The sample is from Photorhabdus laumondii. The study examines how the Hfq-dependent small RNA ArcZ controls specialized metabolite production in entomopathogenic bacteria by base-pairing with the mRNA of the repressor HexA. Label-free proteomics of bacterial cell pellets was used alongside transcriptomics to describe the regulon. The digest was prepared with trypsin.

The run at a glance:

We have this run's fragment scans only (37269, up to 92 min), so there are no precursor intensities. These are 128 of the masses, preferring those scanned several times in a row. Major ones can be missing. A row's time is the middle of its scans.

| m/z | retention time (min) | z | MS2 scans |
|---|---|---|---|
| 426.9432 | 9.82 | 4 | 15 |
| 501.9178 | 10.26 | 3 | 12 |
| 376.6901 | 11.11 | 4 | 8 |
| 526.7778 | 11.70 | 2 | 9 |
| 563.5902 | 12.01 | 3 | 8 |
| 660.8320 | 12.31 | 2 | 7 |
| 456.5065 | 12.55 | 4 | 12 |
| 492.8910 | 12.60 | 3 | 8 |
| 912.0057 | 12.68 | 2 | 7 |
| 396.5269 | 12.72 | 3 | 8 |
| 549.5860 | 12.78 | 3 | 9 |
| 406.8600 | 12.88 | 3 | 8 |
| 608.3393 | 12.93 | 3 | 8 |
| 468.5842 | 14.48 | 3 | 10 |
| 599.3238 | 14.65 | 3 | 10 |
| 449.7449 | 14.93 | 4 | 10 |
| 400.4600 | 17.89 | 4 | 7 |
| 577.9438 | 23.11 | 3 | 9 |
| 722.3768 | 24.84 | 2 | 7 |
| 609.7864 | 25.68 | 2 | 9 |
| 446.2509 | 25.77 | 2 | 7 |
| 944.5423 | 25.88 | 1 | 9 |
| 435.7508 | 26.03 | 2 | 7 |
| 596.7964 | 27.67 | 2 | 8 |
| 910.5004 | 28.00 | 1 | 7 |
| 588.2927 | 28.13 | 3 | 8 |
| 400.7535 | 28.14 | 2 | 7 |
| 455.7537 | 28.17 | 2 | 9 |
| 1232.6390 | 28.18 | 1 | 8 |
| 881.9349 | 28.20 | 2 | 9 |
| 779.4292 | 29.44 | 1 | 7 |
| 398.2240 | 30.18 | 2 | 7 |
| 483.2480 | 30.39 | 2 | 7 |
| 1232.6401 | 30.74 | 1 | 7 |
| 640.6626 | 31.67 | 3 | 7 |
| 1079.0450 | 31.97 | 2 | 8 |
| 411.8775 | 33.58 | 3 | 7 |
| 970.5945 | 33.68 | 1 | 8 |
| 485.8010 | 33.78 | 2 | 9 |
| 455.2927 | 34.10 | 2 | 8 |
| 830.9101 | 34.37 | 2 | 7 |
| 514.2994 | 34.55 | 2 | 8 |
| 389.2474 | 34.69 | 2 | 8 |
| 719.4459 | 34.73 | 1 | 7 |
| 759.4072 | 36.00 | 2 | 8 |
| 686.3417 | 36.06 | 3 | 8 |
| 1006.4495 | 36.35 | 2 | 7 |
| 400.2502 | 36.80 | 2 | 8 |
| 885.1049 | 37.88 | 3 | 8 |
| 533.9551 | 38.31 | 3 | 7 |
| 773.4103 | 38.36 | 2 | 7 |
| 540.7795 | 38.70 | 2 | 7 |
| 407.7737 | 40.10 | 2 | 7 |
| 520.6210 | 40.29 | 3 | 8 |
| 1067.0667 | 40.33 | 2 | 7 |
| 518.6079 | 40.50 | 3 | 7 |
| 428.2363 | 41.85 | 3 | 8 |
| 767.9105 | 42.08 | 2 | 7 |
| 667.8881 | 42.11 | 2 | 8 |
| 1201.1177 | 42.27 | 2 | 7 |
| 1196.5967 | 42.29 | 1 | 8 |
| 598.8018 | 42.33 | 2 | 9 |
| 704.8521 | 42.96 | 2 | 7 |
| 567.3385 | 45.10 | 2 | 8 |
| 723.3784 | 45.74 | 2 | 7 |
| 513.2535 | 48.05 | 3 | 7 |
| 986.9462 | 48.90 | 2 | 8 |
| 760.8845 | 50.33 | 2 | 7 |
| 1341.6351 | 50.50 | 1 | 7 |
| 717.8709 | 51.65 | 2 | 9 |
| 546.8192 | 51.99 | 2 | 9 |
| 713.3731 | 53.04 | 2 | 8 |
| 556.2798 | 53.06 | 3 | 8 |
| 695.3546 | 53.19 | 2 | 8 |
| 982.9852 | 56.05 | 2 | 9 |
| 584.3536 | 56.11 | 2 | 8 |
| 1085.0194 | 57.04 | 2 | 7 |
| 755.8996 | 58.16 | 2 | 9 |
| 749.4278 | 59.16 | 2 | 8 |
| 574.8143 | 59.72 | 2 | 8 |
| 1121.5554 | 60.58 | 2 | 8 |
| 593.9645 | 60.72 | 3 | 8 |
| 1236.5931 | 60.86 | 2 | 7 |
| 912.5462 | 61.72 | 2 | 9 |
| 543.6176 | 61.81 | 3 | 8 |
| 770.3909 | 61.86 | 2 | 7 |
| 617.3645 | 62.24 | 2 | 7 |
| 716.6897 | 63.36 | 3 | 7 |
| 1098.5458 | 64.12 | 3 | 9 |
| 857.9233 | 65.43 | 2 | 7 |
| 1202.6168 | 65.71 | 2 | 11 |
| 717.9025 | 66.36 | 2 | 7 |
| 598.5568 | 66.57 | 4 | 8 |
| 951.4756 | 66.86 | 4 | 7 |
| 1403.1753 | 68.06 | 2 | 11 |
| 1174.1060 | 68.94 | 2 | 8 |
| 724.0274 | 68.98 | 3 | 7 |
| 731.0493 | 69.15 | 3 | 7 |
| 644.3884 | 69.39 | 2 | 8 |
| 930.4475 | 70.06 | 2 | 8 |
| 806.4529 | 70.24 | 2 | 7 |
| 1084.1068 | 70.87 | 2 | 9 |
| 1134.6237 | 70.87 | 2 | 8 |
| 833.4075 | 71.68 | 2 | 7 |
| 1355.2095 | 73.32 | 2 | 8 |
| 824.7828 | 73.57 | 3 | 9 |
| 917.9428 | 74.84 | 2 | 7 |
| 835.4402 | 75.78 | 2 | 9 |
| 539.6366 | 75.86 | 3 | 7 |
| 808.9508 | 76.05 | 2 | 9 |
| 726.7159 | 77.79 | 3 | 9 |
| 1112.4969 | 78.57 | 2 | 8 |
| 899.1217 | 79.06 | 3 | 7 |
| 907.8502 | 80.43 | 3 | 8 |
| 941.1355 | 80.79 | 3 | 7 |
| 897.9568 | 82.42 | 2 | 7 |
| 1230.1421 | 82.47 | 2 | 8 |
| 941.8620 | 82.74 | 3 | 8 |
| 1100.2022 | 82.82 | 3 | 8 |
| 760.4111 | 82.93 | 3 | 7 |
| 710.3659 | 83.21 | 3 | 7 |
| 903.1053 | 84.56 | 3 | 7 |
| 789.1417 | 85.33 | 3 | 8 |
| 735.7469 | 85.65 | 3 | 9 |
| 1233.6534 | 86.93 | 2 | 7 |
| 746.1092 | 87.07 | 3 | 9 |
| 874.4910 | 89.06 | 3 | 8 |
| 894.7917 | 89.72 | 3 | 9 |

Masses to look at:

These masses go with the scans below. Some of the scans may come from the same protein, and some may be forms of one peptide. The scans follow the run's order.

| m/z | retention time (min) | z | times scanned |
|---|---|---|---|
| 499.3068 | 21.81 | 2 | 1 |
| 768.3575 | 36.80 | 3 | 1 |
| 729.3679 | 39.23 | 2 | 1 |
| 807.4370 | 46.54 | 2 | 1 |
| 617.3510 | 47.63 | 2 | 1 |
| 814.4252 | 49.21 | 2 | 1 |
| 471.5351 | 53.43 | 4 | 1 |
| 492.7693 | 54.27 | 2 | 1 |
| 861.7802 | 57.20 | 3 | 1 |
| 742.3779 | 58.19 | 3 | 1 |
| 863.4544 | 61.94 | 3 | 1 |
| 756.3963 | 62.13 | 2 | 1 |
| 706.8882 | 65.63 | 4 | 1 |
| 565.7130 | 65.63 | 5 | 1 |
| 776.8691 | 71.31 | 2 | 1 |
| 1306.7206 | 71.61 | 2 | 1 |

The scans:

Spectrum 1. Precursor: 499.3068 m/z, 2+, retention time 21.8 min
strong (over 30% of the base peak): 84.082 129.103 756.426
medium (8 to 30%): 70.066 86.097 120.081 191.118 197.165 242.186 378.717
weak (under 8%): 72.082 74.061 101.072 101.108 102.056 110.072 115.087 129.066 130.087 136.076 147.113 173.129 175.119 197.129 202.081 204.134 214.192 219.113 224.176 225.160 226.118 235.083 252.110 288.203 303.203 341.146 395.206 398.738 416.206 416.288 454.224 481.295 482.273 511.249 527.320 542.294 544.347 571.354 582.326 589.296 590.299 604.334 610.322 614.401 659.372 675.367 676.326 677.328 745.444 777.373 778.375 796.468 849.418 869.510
Labelled peaks: 147.113 y1, 303.203 y3, 416.288 y4, 544.347 y5, 659.372 y6, 756.426 y7, 378.717 y7^2+, 869.510 y8, 242.186 b2, 582.326 b5, 129.103 y1-18, 130.087 y1-17, 527.320 y5-17, 224.176 b2-18, 225.160 b2-17, 101.108 a1, 214.192 a2, 341.146 int. PDQ, 454.224 int. LPDQ, 511.249 int. PDQLG, 610.322 int. PDQLGV, 70.066 P immonium, 72.082 V immonium, 84.082 K-17 immonium, 86.097 L/I immonium, 101.072 Q immonium
Candidates, best first:
* KLPDQLGVK | 99%

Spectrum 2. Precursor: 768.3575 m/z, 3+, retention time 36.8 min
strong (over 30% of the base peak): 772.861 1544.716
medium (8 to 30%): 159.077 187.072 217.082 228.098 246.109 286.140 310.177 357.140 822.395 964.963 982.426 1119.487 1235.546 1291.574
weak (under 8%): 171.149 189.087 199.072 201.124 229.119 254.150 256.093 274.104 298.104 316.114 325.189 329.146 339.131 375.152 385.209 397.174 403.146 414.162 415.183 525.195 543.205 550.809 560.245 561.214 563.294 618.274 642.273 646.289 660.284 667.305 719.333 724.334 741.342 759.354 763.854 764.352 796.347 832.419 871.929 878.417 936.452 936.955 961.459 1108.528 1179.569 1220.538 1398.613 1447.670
Labelled peaks: 310.177 y2, 667.305 y5, 796.347 y6, 982.426 y7, 1119.487 y8, 560.245 y8^2+, 1220.538 y9, 1291.574 y10, 646.289 y10^2+, 1447.670 y12, 724.334 y12^2+, 1544.716 y13, 772.861 y13^2+, 822.395 y14^2+, 871.929 y15^2+, 936.452 y16^2+, 964.963 y17^2+, 159.077 b2, 246.109 b3, 375.152 b4, 561.214 b6, 660.284 b7, 759.354 b8, 763.854 y13-18^2+, 764.352 y13-17^2+, 228.098 b3-18, 357.140 b4-18, 414.162 b5-18, 543.205 b6-18, 642.273 b7-18, 741.342 b8-18, 187.072 int. EG, 189.087 int. SE-28, 199.072 int. SE-18, 201.124 int. EV-28, 217.082 int. SE, 229.119 int. EV, 254.150 int. VPG, 256.093 int. GSE-18, 274.104 int. GSE, 286.140 int. GEV, 298.104 int. EGE-18, 316.114 int. EGE, 325.189 int. PGVA, 385.209 int. GEVV, 403.146 int. SEGE, 415.183 int. EGEV, 563.294 int. PGVATH, 936.955 y16^2+ M+1
Candidates, best first:
* TGSEGEVVPGVATHWENQDYK | 99%

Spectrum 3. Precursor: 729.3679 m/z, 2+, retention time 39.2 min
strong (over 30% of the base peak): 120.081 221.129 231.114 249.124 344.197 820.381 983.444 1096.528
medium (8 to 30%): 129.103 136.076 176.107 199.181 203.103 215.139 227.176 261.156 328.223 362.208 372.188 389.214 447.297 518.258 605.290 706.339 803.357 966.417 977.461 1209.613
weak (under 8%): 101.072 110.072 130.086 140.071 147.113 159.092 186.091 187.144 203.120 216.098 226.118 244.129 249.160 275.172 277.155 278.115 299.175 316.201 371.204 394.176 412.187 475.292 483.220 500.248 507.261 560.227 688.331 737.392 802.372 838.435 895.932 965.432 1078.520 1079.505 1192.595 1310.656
Labelled peaks: 147.113 y1, 261.156 y2, 389.214 y3, 518.258 y4, 605.290 y5, 706.339 y6, 820.381 y7, 983.444 y8, 1096.528 y9, 1209.613 y10, 1310.656 y11, 249.124 b2, 362.208 b3, 475.292 b4, 129.103 y1-18, 130.086 y1-17, 244.129 y2-17, 371.204 y3-18, 372.188 y3-17, 500.248 y4-18, 688.331 y6-18, 802.372 y7-18, 803.357 y7-17, 965.432 y8-18, 966.417 y8-17, 483.220 y8-18^2+, 1078.520 y9-18, 1079.505 y9-17, 1192.595 y10-17, 231.114 b2-18, 344.197 b3-18, 221.129 a2, 447.297 a4, 187.144 int. TL-28, 199.181 int. LL-28, 215.139 int. TL, 216.098 int. NT, 227.176 int. LL, 249.160 int. LY-28, 277.155 int. LY, 278.115 int. YN, 328.223 int. TLL, 101.072 Q immonium, 120.081 F immonium, 136.076 Y immonium
Candidates, best first:
* FTLLYNTSEQNK | 99%

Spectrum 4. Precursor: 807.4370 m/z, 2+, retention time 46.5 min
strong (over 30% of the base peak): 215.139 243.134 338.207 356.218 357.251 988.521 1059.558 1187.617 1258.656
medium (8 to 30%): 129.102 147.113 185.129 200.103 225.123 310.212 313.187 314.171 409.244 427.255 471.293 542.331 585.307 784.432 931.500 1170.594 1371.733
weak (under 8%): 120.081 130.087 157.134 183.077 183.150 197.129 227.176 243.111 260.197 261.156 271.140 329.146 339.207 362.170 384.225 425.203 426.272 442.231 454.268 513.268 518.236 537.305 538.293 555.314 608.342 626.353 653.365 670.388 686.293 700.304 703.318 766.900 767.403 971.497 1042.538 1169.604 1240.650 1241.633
Labelled peaks: 147.113 y1, 260.197 y2, 357.251 y3, 471.293 y4, 542.331 y5, 670.388 y6, 784.432 y7, 931.500 y8, 988.521 y9, 1059.558 y10, 1187.617 y11, 1258.656 y12, 1371.733 y13, 243.134 b2, 356.218 b3, 427.255 b4, 555.314 b5, 626.353 b6, 129.102 y1-18, 130.087 y1-17, 454.268 y4-17, 653.365 y6-17, 767.403 y7-17, 971.497 y9-17, 1042.538 y10-17, 1170.594 y11-17, 1241.633 y12-17, 225.123 b2-18, 338.207 b3-18, 409.244 b4-18, 537.305 b5-18, 538.293 b5-17, 608.342 b6-18, 215.139 a2, 157.134 int. LA-28, 185.129 int. LA, 200.103 int. AQ, 227.176 int. LL, 243.111 int. NQ, 271.140 int. AQA, 313.187 int. LAQ, 384.225 int. LAQA, 426.272 int. LLAQ, 120.081 F immonium, 339.207 b3-18 M+1
Candidates, best first:
* ELLAQAGFNQANPLK | 99%

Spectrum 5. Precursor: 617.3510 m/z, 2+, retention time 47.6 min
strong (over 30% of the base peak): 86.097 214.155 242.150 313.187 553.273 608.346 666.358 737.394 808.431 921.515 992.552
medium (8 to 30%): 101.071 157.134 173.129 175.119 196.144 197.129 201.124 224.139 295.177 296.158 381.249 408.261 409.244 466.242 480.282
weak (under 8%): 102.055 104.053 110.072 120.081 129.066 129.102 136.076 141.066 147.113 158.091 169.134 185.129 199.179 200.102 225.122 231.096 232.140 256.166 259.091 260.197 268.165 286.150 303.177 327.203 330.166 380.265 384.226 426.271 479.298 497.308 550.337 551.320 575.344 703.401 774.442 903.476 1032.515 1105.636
Labelled peaks: 175.119 y1, 232.140 y2, 303.177 y3, 466.242 y4, 553.273 y5, 666.358 y6, 737.394 y7, 808.431 y8, 921.515 y9, 992.552 y10, 1105.636 y11, 242.150 b2, 313.187 b3, 426.271 b4, 497.308 b5, 158.091 y1-17, 286.150 y3-17, 224.139 b2-18, 225.122 b2-17, 295.177 b3-18, 296.158 b3-17, 408.261 b4-18, 409.244 b4-17, 479.298 b5-18, 480.282 b5-17, 550.337 b6-18, 551.320 b6-17, 101.071 a1, 214.155 a2, 608.346 p-18^2+, 129.066 int. AG, 157.134 int. LA-28, 173.129 int. LS-28, 185.129 int. LA, 201.124 int. LS, 256.166 int. AIA, 327.203 int. AIAA, 86.097 L/I immonium, 136.076 Y immonium
Candidates, best first:
* QLAIAALSYAGR | 99%

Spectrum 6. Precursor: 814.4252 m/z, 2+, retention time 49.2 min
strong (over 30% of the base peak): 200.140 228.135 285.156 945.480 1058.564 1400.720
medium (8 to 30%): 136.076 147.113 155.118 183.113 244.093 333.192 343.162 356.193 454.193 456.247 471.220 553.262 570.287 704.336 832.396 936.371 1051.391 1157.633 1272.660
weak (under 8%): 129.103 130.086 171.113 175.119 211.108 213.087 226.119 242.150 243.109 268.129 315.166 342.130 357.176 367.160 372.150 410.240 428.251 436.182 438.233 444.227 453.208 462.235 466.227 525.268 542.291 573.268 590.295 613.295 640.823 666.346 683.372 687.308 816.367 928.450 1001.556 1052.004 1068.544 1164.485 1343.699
Labelled peaks: 147.113 y1, 333.192 y2, 462.235 y3, 590.295 y4, 704.336 y5, 832.396 y6, 945.480 y7, 1058.564 y8, 1157.633 y9, 1272.660 y10, 1343.699 y11, 1400.720 y12, 228.135 b2, 285.156 b3, 356.193 b4, 471.220 b5, 570.287 b6, 683.372 b7, 129.103 y1-18, 130.086 y1-17, 444.227 y3-18, 573.268 y4-17, 687.308 y5-17, 928.450 y7-17, 211.108 b2-17, 268.129 b3-17, 453.208 b5-18, 454.193 b5-17, 553.262 b6-17, 666.346 b7-17, 200.140 a2, 542.291 a6, 171.113 int. LG, 242.150 int. LQ, 243.109 int. QN, 244.093 int. GAD, 343.162 int. GADV, 357.176 int. LGAD, 372.150 int. NQE
Candidates, best first:
* NLGADVILQNQEWK | 99%

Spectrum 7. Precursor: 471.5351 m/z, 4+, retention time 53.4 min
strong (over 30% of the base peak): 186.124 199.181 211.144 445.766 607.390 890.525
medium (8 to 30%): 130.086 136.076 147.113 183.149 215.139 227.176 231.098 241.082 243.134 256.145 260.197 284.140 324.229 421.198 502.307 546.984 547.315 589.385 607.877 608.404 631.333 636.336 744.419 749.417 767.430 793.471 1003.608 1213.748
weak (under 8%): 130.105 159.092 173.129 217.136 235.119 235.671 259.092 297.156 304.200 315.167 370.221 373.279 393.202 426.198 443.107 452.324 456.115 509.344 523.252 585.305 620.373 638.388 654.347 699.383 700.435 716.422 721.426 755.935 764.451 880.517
Labelled peaks: 147.113 y1, 260.197 y2, 373.279 y3, 235.671 y4^2+, 607.390 y5, 304.200 y5^2+, 793.471 y6, 890.525 y7, 445.766 y7^2+, 1003.608 y8, 502.307 y8^2+, 1213.748 y10, 764.451 y13^2+, 227.176 b2, 767.430 b7, 880.517 b8, 130.086 y1-17, 452.324 y4-18, 749.417 b7-18, 199.181 a2, 183.149 int. PL-28, 186.124 int. GK, 211.144 int. PL, 215.139 int. LE-28, 231.098 int. EE-28, 235.119 int. HP, 241.082 int. EE-18, 243.134 int. LE, 256.145 int. PW-28, 259.092 int. EE, 284.140 int. PW, 297.156 int. EGK-18, 315.167 int. EGK, 324.229 int. PLL, 421.198 int. PWH, 631.333 int. PWHPL, 744.419 int. PLLPWH, 159.092 W immonium, 608.404 y5 M+1
Candidates, best first:
* LLEEGKPLLPWHPLIK | 99%

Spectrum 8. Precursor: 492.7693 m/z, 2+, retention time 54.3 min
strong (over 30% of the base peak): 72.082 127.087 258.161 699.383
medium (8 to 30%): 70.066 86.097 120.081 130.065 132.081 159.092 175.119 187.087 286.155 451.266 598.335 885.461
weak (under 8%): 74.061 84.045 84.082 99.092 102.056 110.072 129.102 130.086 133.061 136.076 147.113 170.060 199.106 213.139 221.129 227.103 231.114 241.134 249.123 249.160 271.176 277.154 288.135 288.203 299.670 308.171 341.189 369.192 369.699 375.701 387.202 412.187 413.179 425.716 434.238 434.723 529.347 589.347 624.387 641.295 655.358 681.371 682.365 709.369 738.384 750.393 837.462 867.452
Labelled peaks: 175.119 y1, 288.203 y2, 451.266 y3, 598.335 y4, 299.670 y4^2+, 699.383 y5, 885.461 y6, 286.155 b2, 387.202 b3, 271.176 y2-17, 434.238 y3-17, 681.371 y5-18, 341.189 y5-18^2+, 867.452 y6-18, 434.723 y6-17^2+, 369.192 b3-18, 258.161 a2, 221.129 int. TF-28, 231.114 int. TF-18, 249.123 int. TF, 249.160 int. YL-28, 277.154 int. YL, 288.135 int. WT, 412.187 int. TFY, 72.082 V immonium, 74.061 T immonium, 86.097 L/I immonium, 120.081 F immonium, 136.076 Y immonium, 159.092 W immonium, 682.365 y5-18 M+1
Candidates, best first:
* VWTFYLR | 99%

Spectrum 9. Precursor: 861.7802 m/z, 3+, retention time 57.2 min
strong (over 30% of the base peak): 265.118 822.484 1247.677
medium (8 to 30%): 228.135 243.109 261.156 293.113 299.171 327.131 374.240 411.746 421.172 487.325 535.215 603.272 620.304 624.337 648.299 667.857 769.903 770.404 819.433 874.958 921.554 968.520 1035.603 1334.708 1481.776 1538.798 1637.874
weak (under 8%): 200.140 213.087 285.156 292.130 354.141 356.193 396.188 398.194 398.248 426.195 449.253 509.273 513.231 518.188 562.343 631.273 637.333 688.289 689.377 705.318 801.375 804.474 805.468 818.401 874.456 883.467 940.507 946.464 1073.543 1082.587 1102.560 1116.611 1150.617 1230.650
Labelled peaks: 261.156 y2, 374.240 y3, 487.325 y4, 822.484 y7, 411.746 y7^2+, 921.554 y8, 1035.603 y9, 1150.617 y10, 1247.677 y11, 624.337 y11^2+, 1334.708 y12, 667.857 y12^2+, 1481.776 y13, 1538.798 y14, 769.903 y14^2+, 1637.874 y15, 819.433 y15^2+, 883.467 y16^2+, 968.520 y18^2+, 293.113 b2, 421.172 b3, 535.215 b4, 648.299 b5, 705.318 b6, 818.401 b7, 946.464 b8, 1102.560 b10, 804.474 y7-18, 1230.650 y11-17, 874.456 y16-18^2+, 874.958 y16-17^2+, 518.188 b4-17, 631.273 b5-17, 688.289 b6-17, 801.375 b7-17, 265.118 a2, 620.304 a5, 200.140 int. NL-28, 213.087 int. PD, 228.135 int. NL, 243.109 int. QN, 285.156 int. NLG, 292.130 int. GFS, 299.171 int. GLQ, 327.131 int. PDN, 356.193 int. QNL, 426.195 int. PDNV, 449.253 int. PTHL, 562.343 int. PTHLL, 770.404 y14^2+ M+1, 805.468 y7-18 M+1
Candidates, best first:
* YEQNLGLQVGFSPDNVPTHLLNK | 99%

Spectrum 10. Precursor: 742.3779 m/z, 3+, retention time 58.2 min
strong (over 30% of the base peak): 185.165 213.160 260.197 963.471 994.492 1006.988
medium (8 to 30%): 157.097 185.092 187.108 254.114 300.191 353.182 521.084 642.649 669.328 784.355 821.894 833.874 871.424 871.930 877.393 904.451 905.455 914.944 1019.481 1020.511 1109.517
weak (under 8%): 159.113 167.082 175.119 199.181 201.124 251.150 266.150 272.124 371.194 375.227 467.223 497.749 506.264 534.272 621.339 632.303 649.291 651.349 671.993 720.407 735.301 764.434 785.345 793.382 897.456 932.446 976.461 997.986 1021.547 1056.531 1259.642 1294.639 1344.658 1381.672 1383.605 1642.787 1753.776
Labelled peaks: 260.197 y2, 375.227 y3, 506.264 y4, 669.328 y5, 784.355 y6, 994.492 y8, 497.749 y8^2+, 1109.517 y9, 1294.639 y11, 1381.672 y12, 793.382 y14^2+, 1642.787 y15, 821.894 y15^2+, 871.424 y16^2+, 914.944 y17^2+, 963.471 y18^2+, 642.649 y18^3+, 1006.988 y19^2+, 1056.531 y20^2+, 213.160 b2, 300.191 b3, 997.986 y19-18^2+, 185.165 a2, 157.097 int. VG, 159.113 int. VS-28, 167.082 int. SP-18, 185.092 int. SP, 187.108 int. VS, 254.114 int. SPS-18, 272.124 int. SPS, 371.194 int. VSPS, 735.301 int. PLDYMD, 785.345 y6 M+1, 871.930 y16^2+ M+1
Candidates, best first:
* LVSPSVGGFSGKDPLDYMDIK | 99%

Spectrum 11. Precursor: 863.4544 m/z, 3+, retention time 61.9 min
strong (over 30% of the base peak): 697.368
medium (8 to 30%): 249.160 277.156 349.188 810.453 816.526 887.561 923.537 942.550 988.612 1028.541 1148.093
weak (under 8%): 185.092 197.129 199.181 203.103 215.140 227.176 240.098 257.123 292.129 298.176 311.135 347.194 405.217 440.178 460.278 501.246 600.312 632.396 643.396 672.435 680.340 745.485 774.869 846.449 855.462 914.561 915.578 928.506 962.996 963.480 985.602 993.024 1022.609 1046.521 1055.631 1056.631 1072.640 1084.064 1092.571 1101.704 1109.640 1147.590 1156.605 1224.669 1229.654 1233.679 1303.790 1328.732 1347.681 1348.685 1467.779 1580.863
Labelled peaks: 501.246 y3, 600.312 y4, 697.368 y5, 349.188 y5^2+, 810.453 y6, 923.537 y7, 1022.609 y8, 1109.640 y9, 1224.669 y10, 1467.779 y12, 1580.863 y13, 928.506 y15^2+, 993.024 y16^2+, 1028.541 y17^2+, 1092.571 y18^2+, 1156.605 y19^2+, 277.156 b2, 405.217 b3, 680.340 y5-17, 846.449 y14-17^2+, 1084.064 y18-17^2+, 1147.590 y19-18^2+, 1148.093 y19-17^2+, 774.869 b13-18^2+, 249.160 a2, 197.129 int. PV, 199.181 int. LI-28, 227.176 int. LI, 257.123 int. QQ, 292.129 int. YQ
Candidates, best first:
* LYQQAEFQLDKDSVLIPVYYR | 99%

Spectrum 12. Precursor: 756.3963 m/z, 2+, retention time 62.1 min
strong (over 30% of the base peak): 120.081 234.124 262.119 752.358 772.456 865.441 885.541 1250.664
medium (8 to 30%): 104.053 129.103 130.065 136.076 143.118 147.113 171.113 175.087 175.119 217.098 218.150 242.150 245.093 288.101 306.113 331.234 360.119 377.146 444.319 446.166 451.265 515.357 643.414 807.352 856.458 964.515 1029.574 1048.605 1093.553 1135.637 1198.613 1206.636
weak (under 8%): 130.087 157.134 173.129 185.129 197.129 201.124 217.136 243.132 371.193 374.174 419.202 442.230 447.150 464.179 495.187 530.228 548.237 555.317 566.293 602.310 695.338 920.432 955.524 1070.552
Labelled peaks: 147.113 y1, 218.150 y2, 331.234 y3, 444.319 y4, 515.357 y5, 643.414 y6, 772.456 y7, 885.541 y8, 1048.605 y9, 1135.637 y10, 1250.664 y11, 262.119 b2, 377.146 b3, 464.179 b4, 129.103 y1-18, 130.087 y1-17, 201.124 y2-17, 245.093 b2-17, 360.119 b3-17, 446.166 b4-18, 447.150 b4-17, 234.124 a2, 157.134 int. AL-28, 185.129 int. AL, 243.132 int. LE, 371.193 int. LEQ, 442.230 int. LEQA, 120.081 F immonium, 136.076 Y immonium
Candidates, best first:
* NFDSYLEQALIAK | 90%

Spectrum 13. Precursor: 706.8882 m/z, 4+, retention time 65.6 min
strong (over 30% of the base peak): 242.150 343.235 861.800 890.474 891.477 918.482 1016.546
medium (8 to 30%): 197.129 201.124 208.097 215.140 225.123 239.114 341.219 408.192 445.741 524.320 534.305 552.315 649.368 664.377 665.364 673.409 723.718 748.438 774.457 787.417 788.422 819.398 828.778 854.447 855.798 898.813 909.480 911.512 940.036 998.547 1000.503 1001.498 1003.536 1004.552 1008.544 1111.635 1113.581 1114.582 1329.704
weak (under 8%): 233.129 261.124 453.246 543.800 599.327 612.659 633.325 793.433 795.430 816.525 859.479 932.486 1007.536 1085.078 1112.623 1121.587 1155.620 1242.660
Labelled peaks: 343.235 y3, 673.409 y6, 774.457 y7, 911.512 y8, 998.547 y9, 1111.635 y10, 1242.660 y11, 1329.704 y12, 665.364 y12^2+, 788.422 y14^2+, 918.482 y16^2+, 612.659 y16^3+, 1016.546 y18^2+, 1085.078 y19^2+, 723.718 y19^3+, 828.778 y22^3+, 861.800 y23^3+, 242.150 b2, 341.219 b3, 909.480 y16-18^2+, 1007.536 y18-18^2+, 225.123 b2-17, 197.129 int. PV, 201.124 int. VT, 215.140 int. TL, 233.129 int. PY-28, 239.114 int. TH, 261.124 int. PY, 408.192 int. PYF, 453.246 int. TLTH, 1112.623 y10 M+1
Candidates, best first:
* LQVTLTHPVPYFVSMLSHTAMKPVK | 99%

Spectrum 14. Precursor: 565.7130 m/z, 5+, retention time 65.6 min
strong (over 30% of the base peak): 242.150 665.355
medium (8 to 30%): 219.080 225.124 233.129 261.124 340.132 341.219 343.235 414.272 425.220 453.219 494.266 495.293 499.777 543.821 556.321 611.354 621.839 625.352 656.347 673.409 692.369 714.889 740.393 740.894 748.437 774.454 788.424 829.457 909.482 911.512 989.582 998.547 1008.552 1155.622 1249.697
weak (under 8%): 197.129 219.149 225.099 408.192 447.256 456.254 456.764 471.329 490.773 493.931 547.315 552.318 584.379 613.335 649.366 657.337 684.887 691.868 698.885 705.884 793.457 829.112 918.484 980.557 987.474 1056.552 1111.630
Same neutral mass as scan 13, at another charge and at about the same time. The peaks in common include scan 13's y6, y7, y8, y9, y10, y12^2+, y14^2+ and y16^2+.
Labelled peaks: 343.235 y3, 471.329 y4, 673.409 y6, 774.454 y7, 911.512 y8, 998.547 y9, 499.777 y9^2+, 1111.630 y10, 556.321 y10^2+, 621.839 y11^2+, 665.355 y12^2+, 714.889 y13^2+, 788.424 y14^2+, 918.484 y16^2+, 242.150 b2, 341.219 b3, 793.457 b7, 989.582 b9, 495.293 b9^2+, 543.821 b10^2+, 1249.697 b11, 625.352 b11^2+, 698.885 b12^2+, 447.256 y8-18^2+, 490.773 y9-18^2+, 547.315 y10-18^2+, 656.347 y12-18^2+, 705.884 y13-18^2+, 909.482 y16-18^2+, 225.124 b2-17, 197.129 int. PV, 219.080 int. SM, 225.099 int. SH, 233.129 int. PY-28, 261.124 int. PY, 408.192 int. PYF
Candidates, best first:
* LQVTLTHPVPYFVSMLSHTAMKPVK | 99%

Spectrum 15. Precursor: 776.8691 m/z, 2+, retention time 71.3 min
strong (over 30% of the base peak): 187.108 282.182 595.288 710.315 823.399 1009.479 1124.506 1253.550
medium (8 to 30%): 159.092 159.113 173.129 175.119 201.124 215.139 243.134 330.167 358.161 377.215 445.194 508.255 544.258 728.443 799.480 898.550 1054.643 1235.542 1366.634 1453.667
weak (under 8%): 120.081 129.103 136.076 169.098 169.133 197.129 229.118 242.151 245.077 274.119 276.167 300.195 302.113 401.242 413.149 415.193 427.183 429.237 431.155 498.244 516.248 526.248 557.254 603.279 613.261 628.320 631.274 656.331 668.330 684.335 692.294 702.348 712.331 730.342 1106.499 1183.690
Labelled peaks: 175.119 y1, 276.167 y2, 377.215 y3, 508.255 y4, 595.288 y5, 710.315 y6, 823.399 y7, 1009.479 y8, 1124.506 y9, 1253.550 y10, 1366.634 y11, 1453.667 y12, 187.108 b2, 300.195 b3, 429.237 b4, 544.258 b5, 730.342 b6, 1106.499 y9-18, 1235.542 y10-18, 169.098 b2-18, 282.182 b3-18, 526.248 b5-18, 712.331 b6-18, 159.113 a2, 401.242 a4, 702.348 a6, 173.129 int. SL-28, 201.124 int. SL, 215.139 int. LE-28, 229.118 int. ID, 243.134 int. LE, 245.077 int. ED, 274.119 int. DW-28, 302.113 int. DW, 330.167 int. SLE, 358.161 int. LED, 413.149 int. EDW-18, 415.193 int. DWI, 431.155 int. EDW, 445.194 int. SLED, 159.092 W immonium
Candidates, best first:
* VSLEDWIDSMTTR | 99%

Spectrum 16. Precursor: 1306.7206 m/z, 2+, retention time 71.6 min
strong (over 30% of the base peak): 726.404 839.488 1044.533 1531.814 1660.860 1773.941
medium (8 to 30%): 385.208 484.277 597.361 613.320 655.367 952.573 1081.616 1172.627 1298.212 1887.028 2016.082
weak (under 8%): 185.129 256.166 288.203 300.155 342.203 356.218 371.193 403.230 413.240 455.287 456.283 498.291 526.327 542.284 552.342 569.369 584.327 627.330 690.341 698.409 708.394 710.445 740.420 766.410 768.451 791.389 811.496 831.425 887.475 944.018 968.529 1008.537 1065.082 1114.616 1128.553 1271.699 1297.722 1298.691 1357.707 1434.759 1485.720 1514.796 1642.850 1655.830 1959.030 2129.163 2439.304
Labelled peaks: 403.230 y3, 690.341 y6, 791.389 y7, 1044.533 y10, 1172.627 y11, 1271.699 y12, 1434.759 y13, 1531.814 y14, 766.410 y14^2+, 1660.860 y15, 1773.941 y16, 887.475 y16^2+, 1887.028 y17, 944.018 y17^2+, 2016.082 y18, 1008.537 y18^2+, 2129.163 y19, 1065.082 y19^2+, 1114.616 y20^2+, 185.129 b2, 256.166 b3, 385.208 b4, 484.277 b5, 597.361 b6, 726.404 b7, 839.488 b8, 952.573 b9, 1081.616 b10, 1514.796 y14-17, 1642.850 y15-18, 708.394 b7-18, 456.283 a5, 569.369 a6, 698.409 a7, 811.496 a8, 1298.212 p-17^2+, 300.155 int. AEV, 342.203 int. EVL, 356.218 int. LEI, 371.193 int. AAEV, 413.240 int. AEVL, 455.287 int. VLEI
Candidates, best first:
* LAAEVLEIIEPYVKPGVTTGELDR | 99%

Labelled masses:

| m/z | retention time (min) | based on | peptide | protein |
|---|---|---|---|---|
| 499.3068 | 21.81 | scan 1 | KLPDQLGVK | Oligopeptide ABC transporter substrate-binding protein OppA (A0A6L9JM20) |
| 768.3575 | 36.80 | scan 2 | TGSEGEVVPGVATHWENQDYK | Oligopeptide ABC transporter substrate-binding protein OppA (A0A6L9JM20) |
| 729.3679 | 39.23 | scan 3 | FTLLYNTSEQNK | Oligopeptide ABC transporter substrate-binding protein OppA (A0A6L9JM20) |
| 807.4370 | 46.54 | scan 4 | ELLAQAGFNQANPLK | Oligopeptide ABC transporter substrate-binding protein OppA (A0A6L9JM20) |
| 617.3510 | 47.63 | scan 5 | QLAIAALSYAGR | Uncharacterized protein (A0A6L9JM89) |
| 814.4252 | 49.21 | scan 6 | NLGADVILQNQEWK | Oligopeptide ABC transporter substrate-binding protein OppA (A0A6L9JM20) |
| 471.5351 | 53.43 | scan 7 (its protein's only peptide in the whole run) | LLEEGKPLLPWHPLIK | plu2141 (rests on one peptide) |
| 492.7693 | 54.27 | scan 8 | VWTFYLR | Oligopeptide ABC transporter substrate-binding protein OppA (A0A6L9JM20) |
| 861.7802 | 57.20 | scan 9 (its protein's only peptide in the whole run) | YEQNLGLQVGFSPDNVPTHLLNK | DNA-packaging protein (A0A6L9JJ25) (rests on one peptide) |
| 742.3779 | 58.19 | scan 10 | LVSPSVGGFSGKDPLDYMDIK | Oligopeptide ABC transporter substrate-binding protein OppA (A0A6L9JM20) |
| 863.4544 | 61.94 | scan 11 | LYQQAEFQLDKDSVLIPVYYR | Oligopeptide ABC transporter substrate-binding protein OppA (A0A6L9JM20) |
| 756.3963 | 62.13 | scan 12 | NFDSYLEQALIAK | Oligopeptide ABC transporter substrate-binding protein OppA (A0A6L9JM20) |
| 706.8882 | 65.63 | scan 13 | LQVTLTHPVPYFVSMLSHTAMKPVK | Oligopeptide ABC transporter substrate-binding protein OppA (A0A6L9JM20) |
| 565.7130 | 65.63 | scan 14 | LQVTLTHPVPYFVSMLSHTAMKPVK | Oligopeptide ABC transporter substrate-binding protein OppA (A0A6L9JM20) |
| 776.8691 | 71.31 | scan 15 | VSLEDWIDSMTTR | Uncharacterized protein (A0A6L9JM89) |
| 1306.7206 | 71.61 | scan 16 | LAAEVLEIIEPYVKPGVTTGELDR | map |

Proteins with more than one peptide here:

- Scans 1, 2, 3, 4, 6, 8, 10, 11, 12, 13 and 14: 10 peptides of Oligopeptide ABC transporter substrate-binding protein OppA (GPY51_16495, A0A6L9JM20). These scans cover residues 78-105, 157-165, 172-196, 374-400, 413-426, 473-485, 493-513 and 518-538 of its 545 residues.
- Scans 5 and 15: 2 peptides of Uncharacterized protein (GPY51_08255, A0A6L9JM89). These scans cover residues 170-181 and 255-267 of its 280 residues.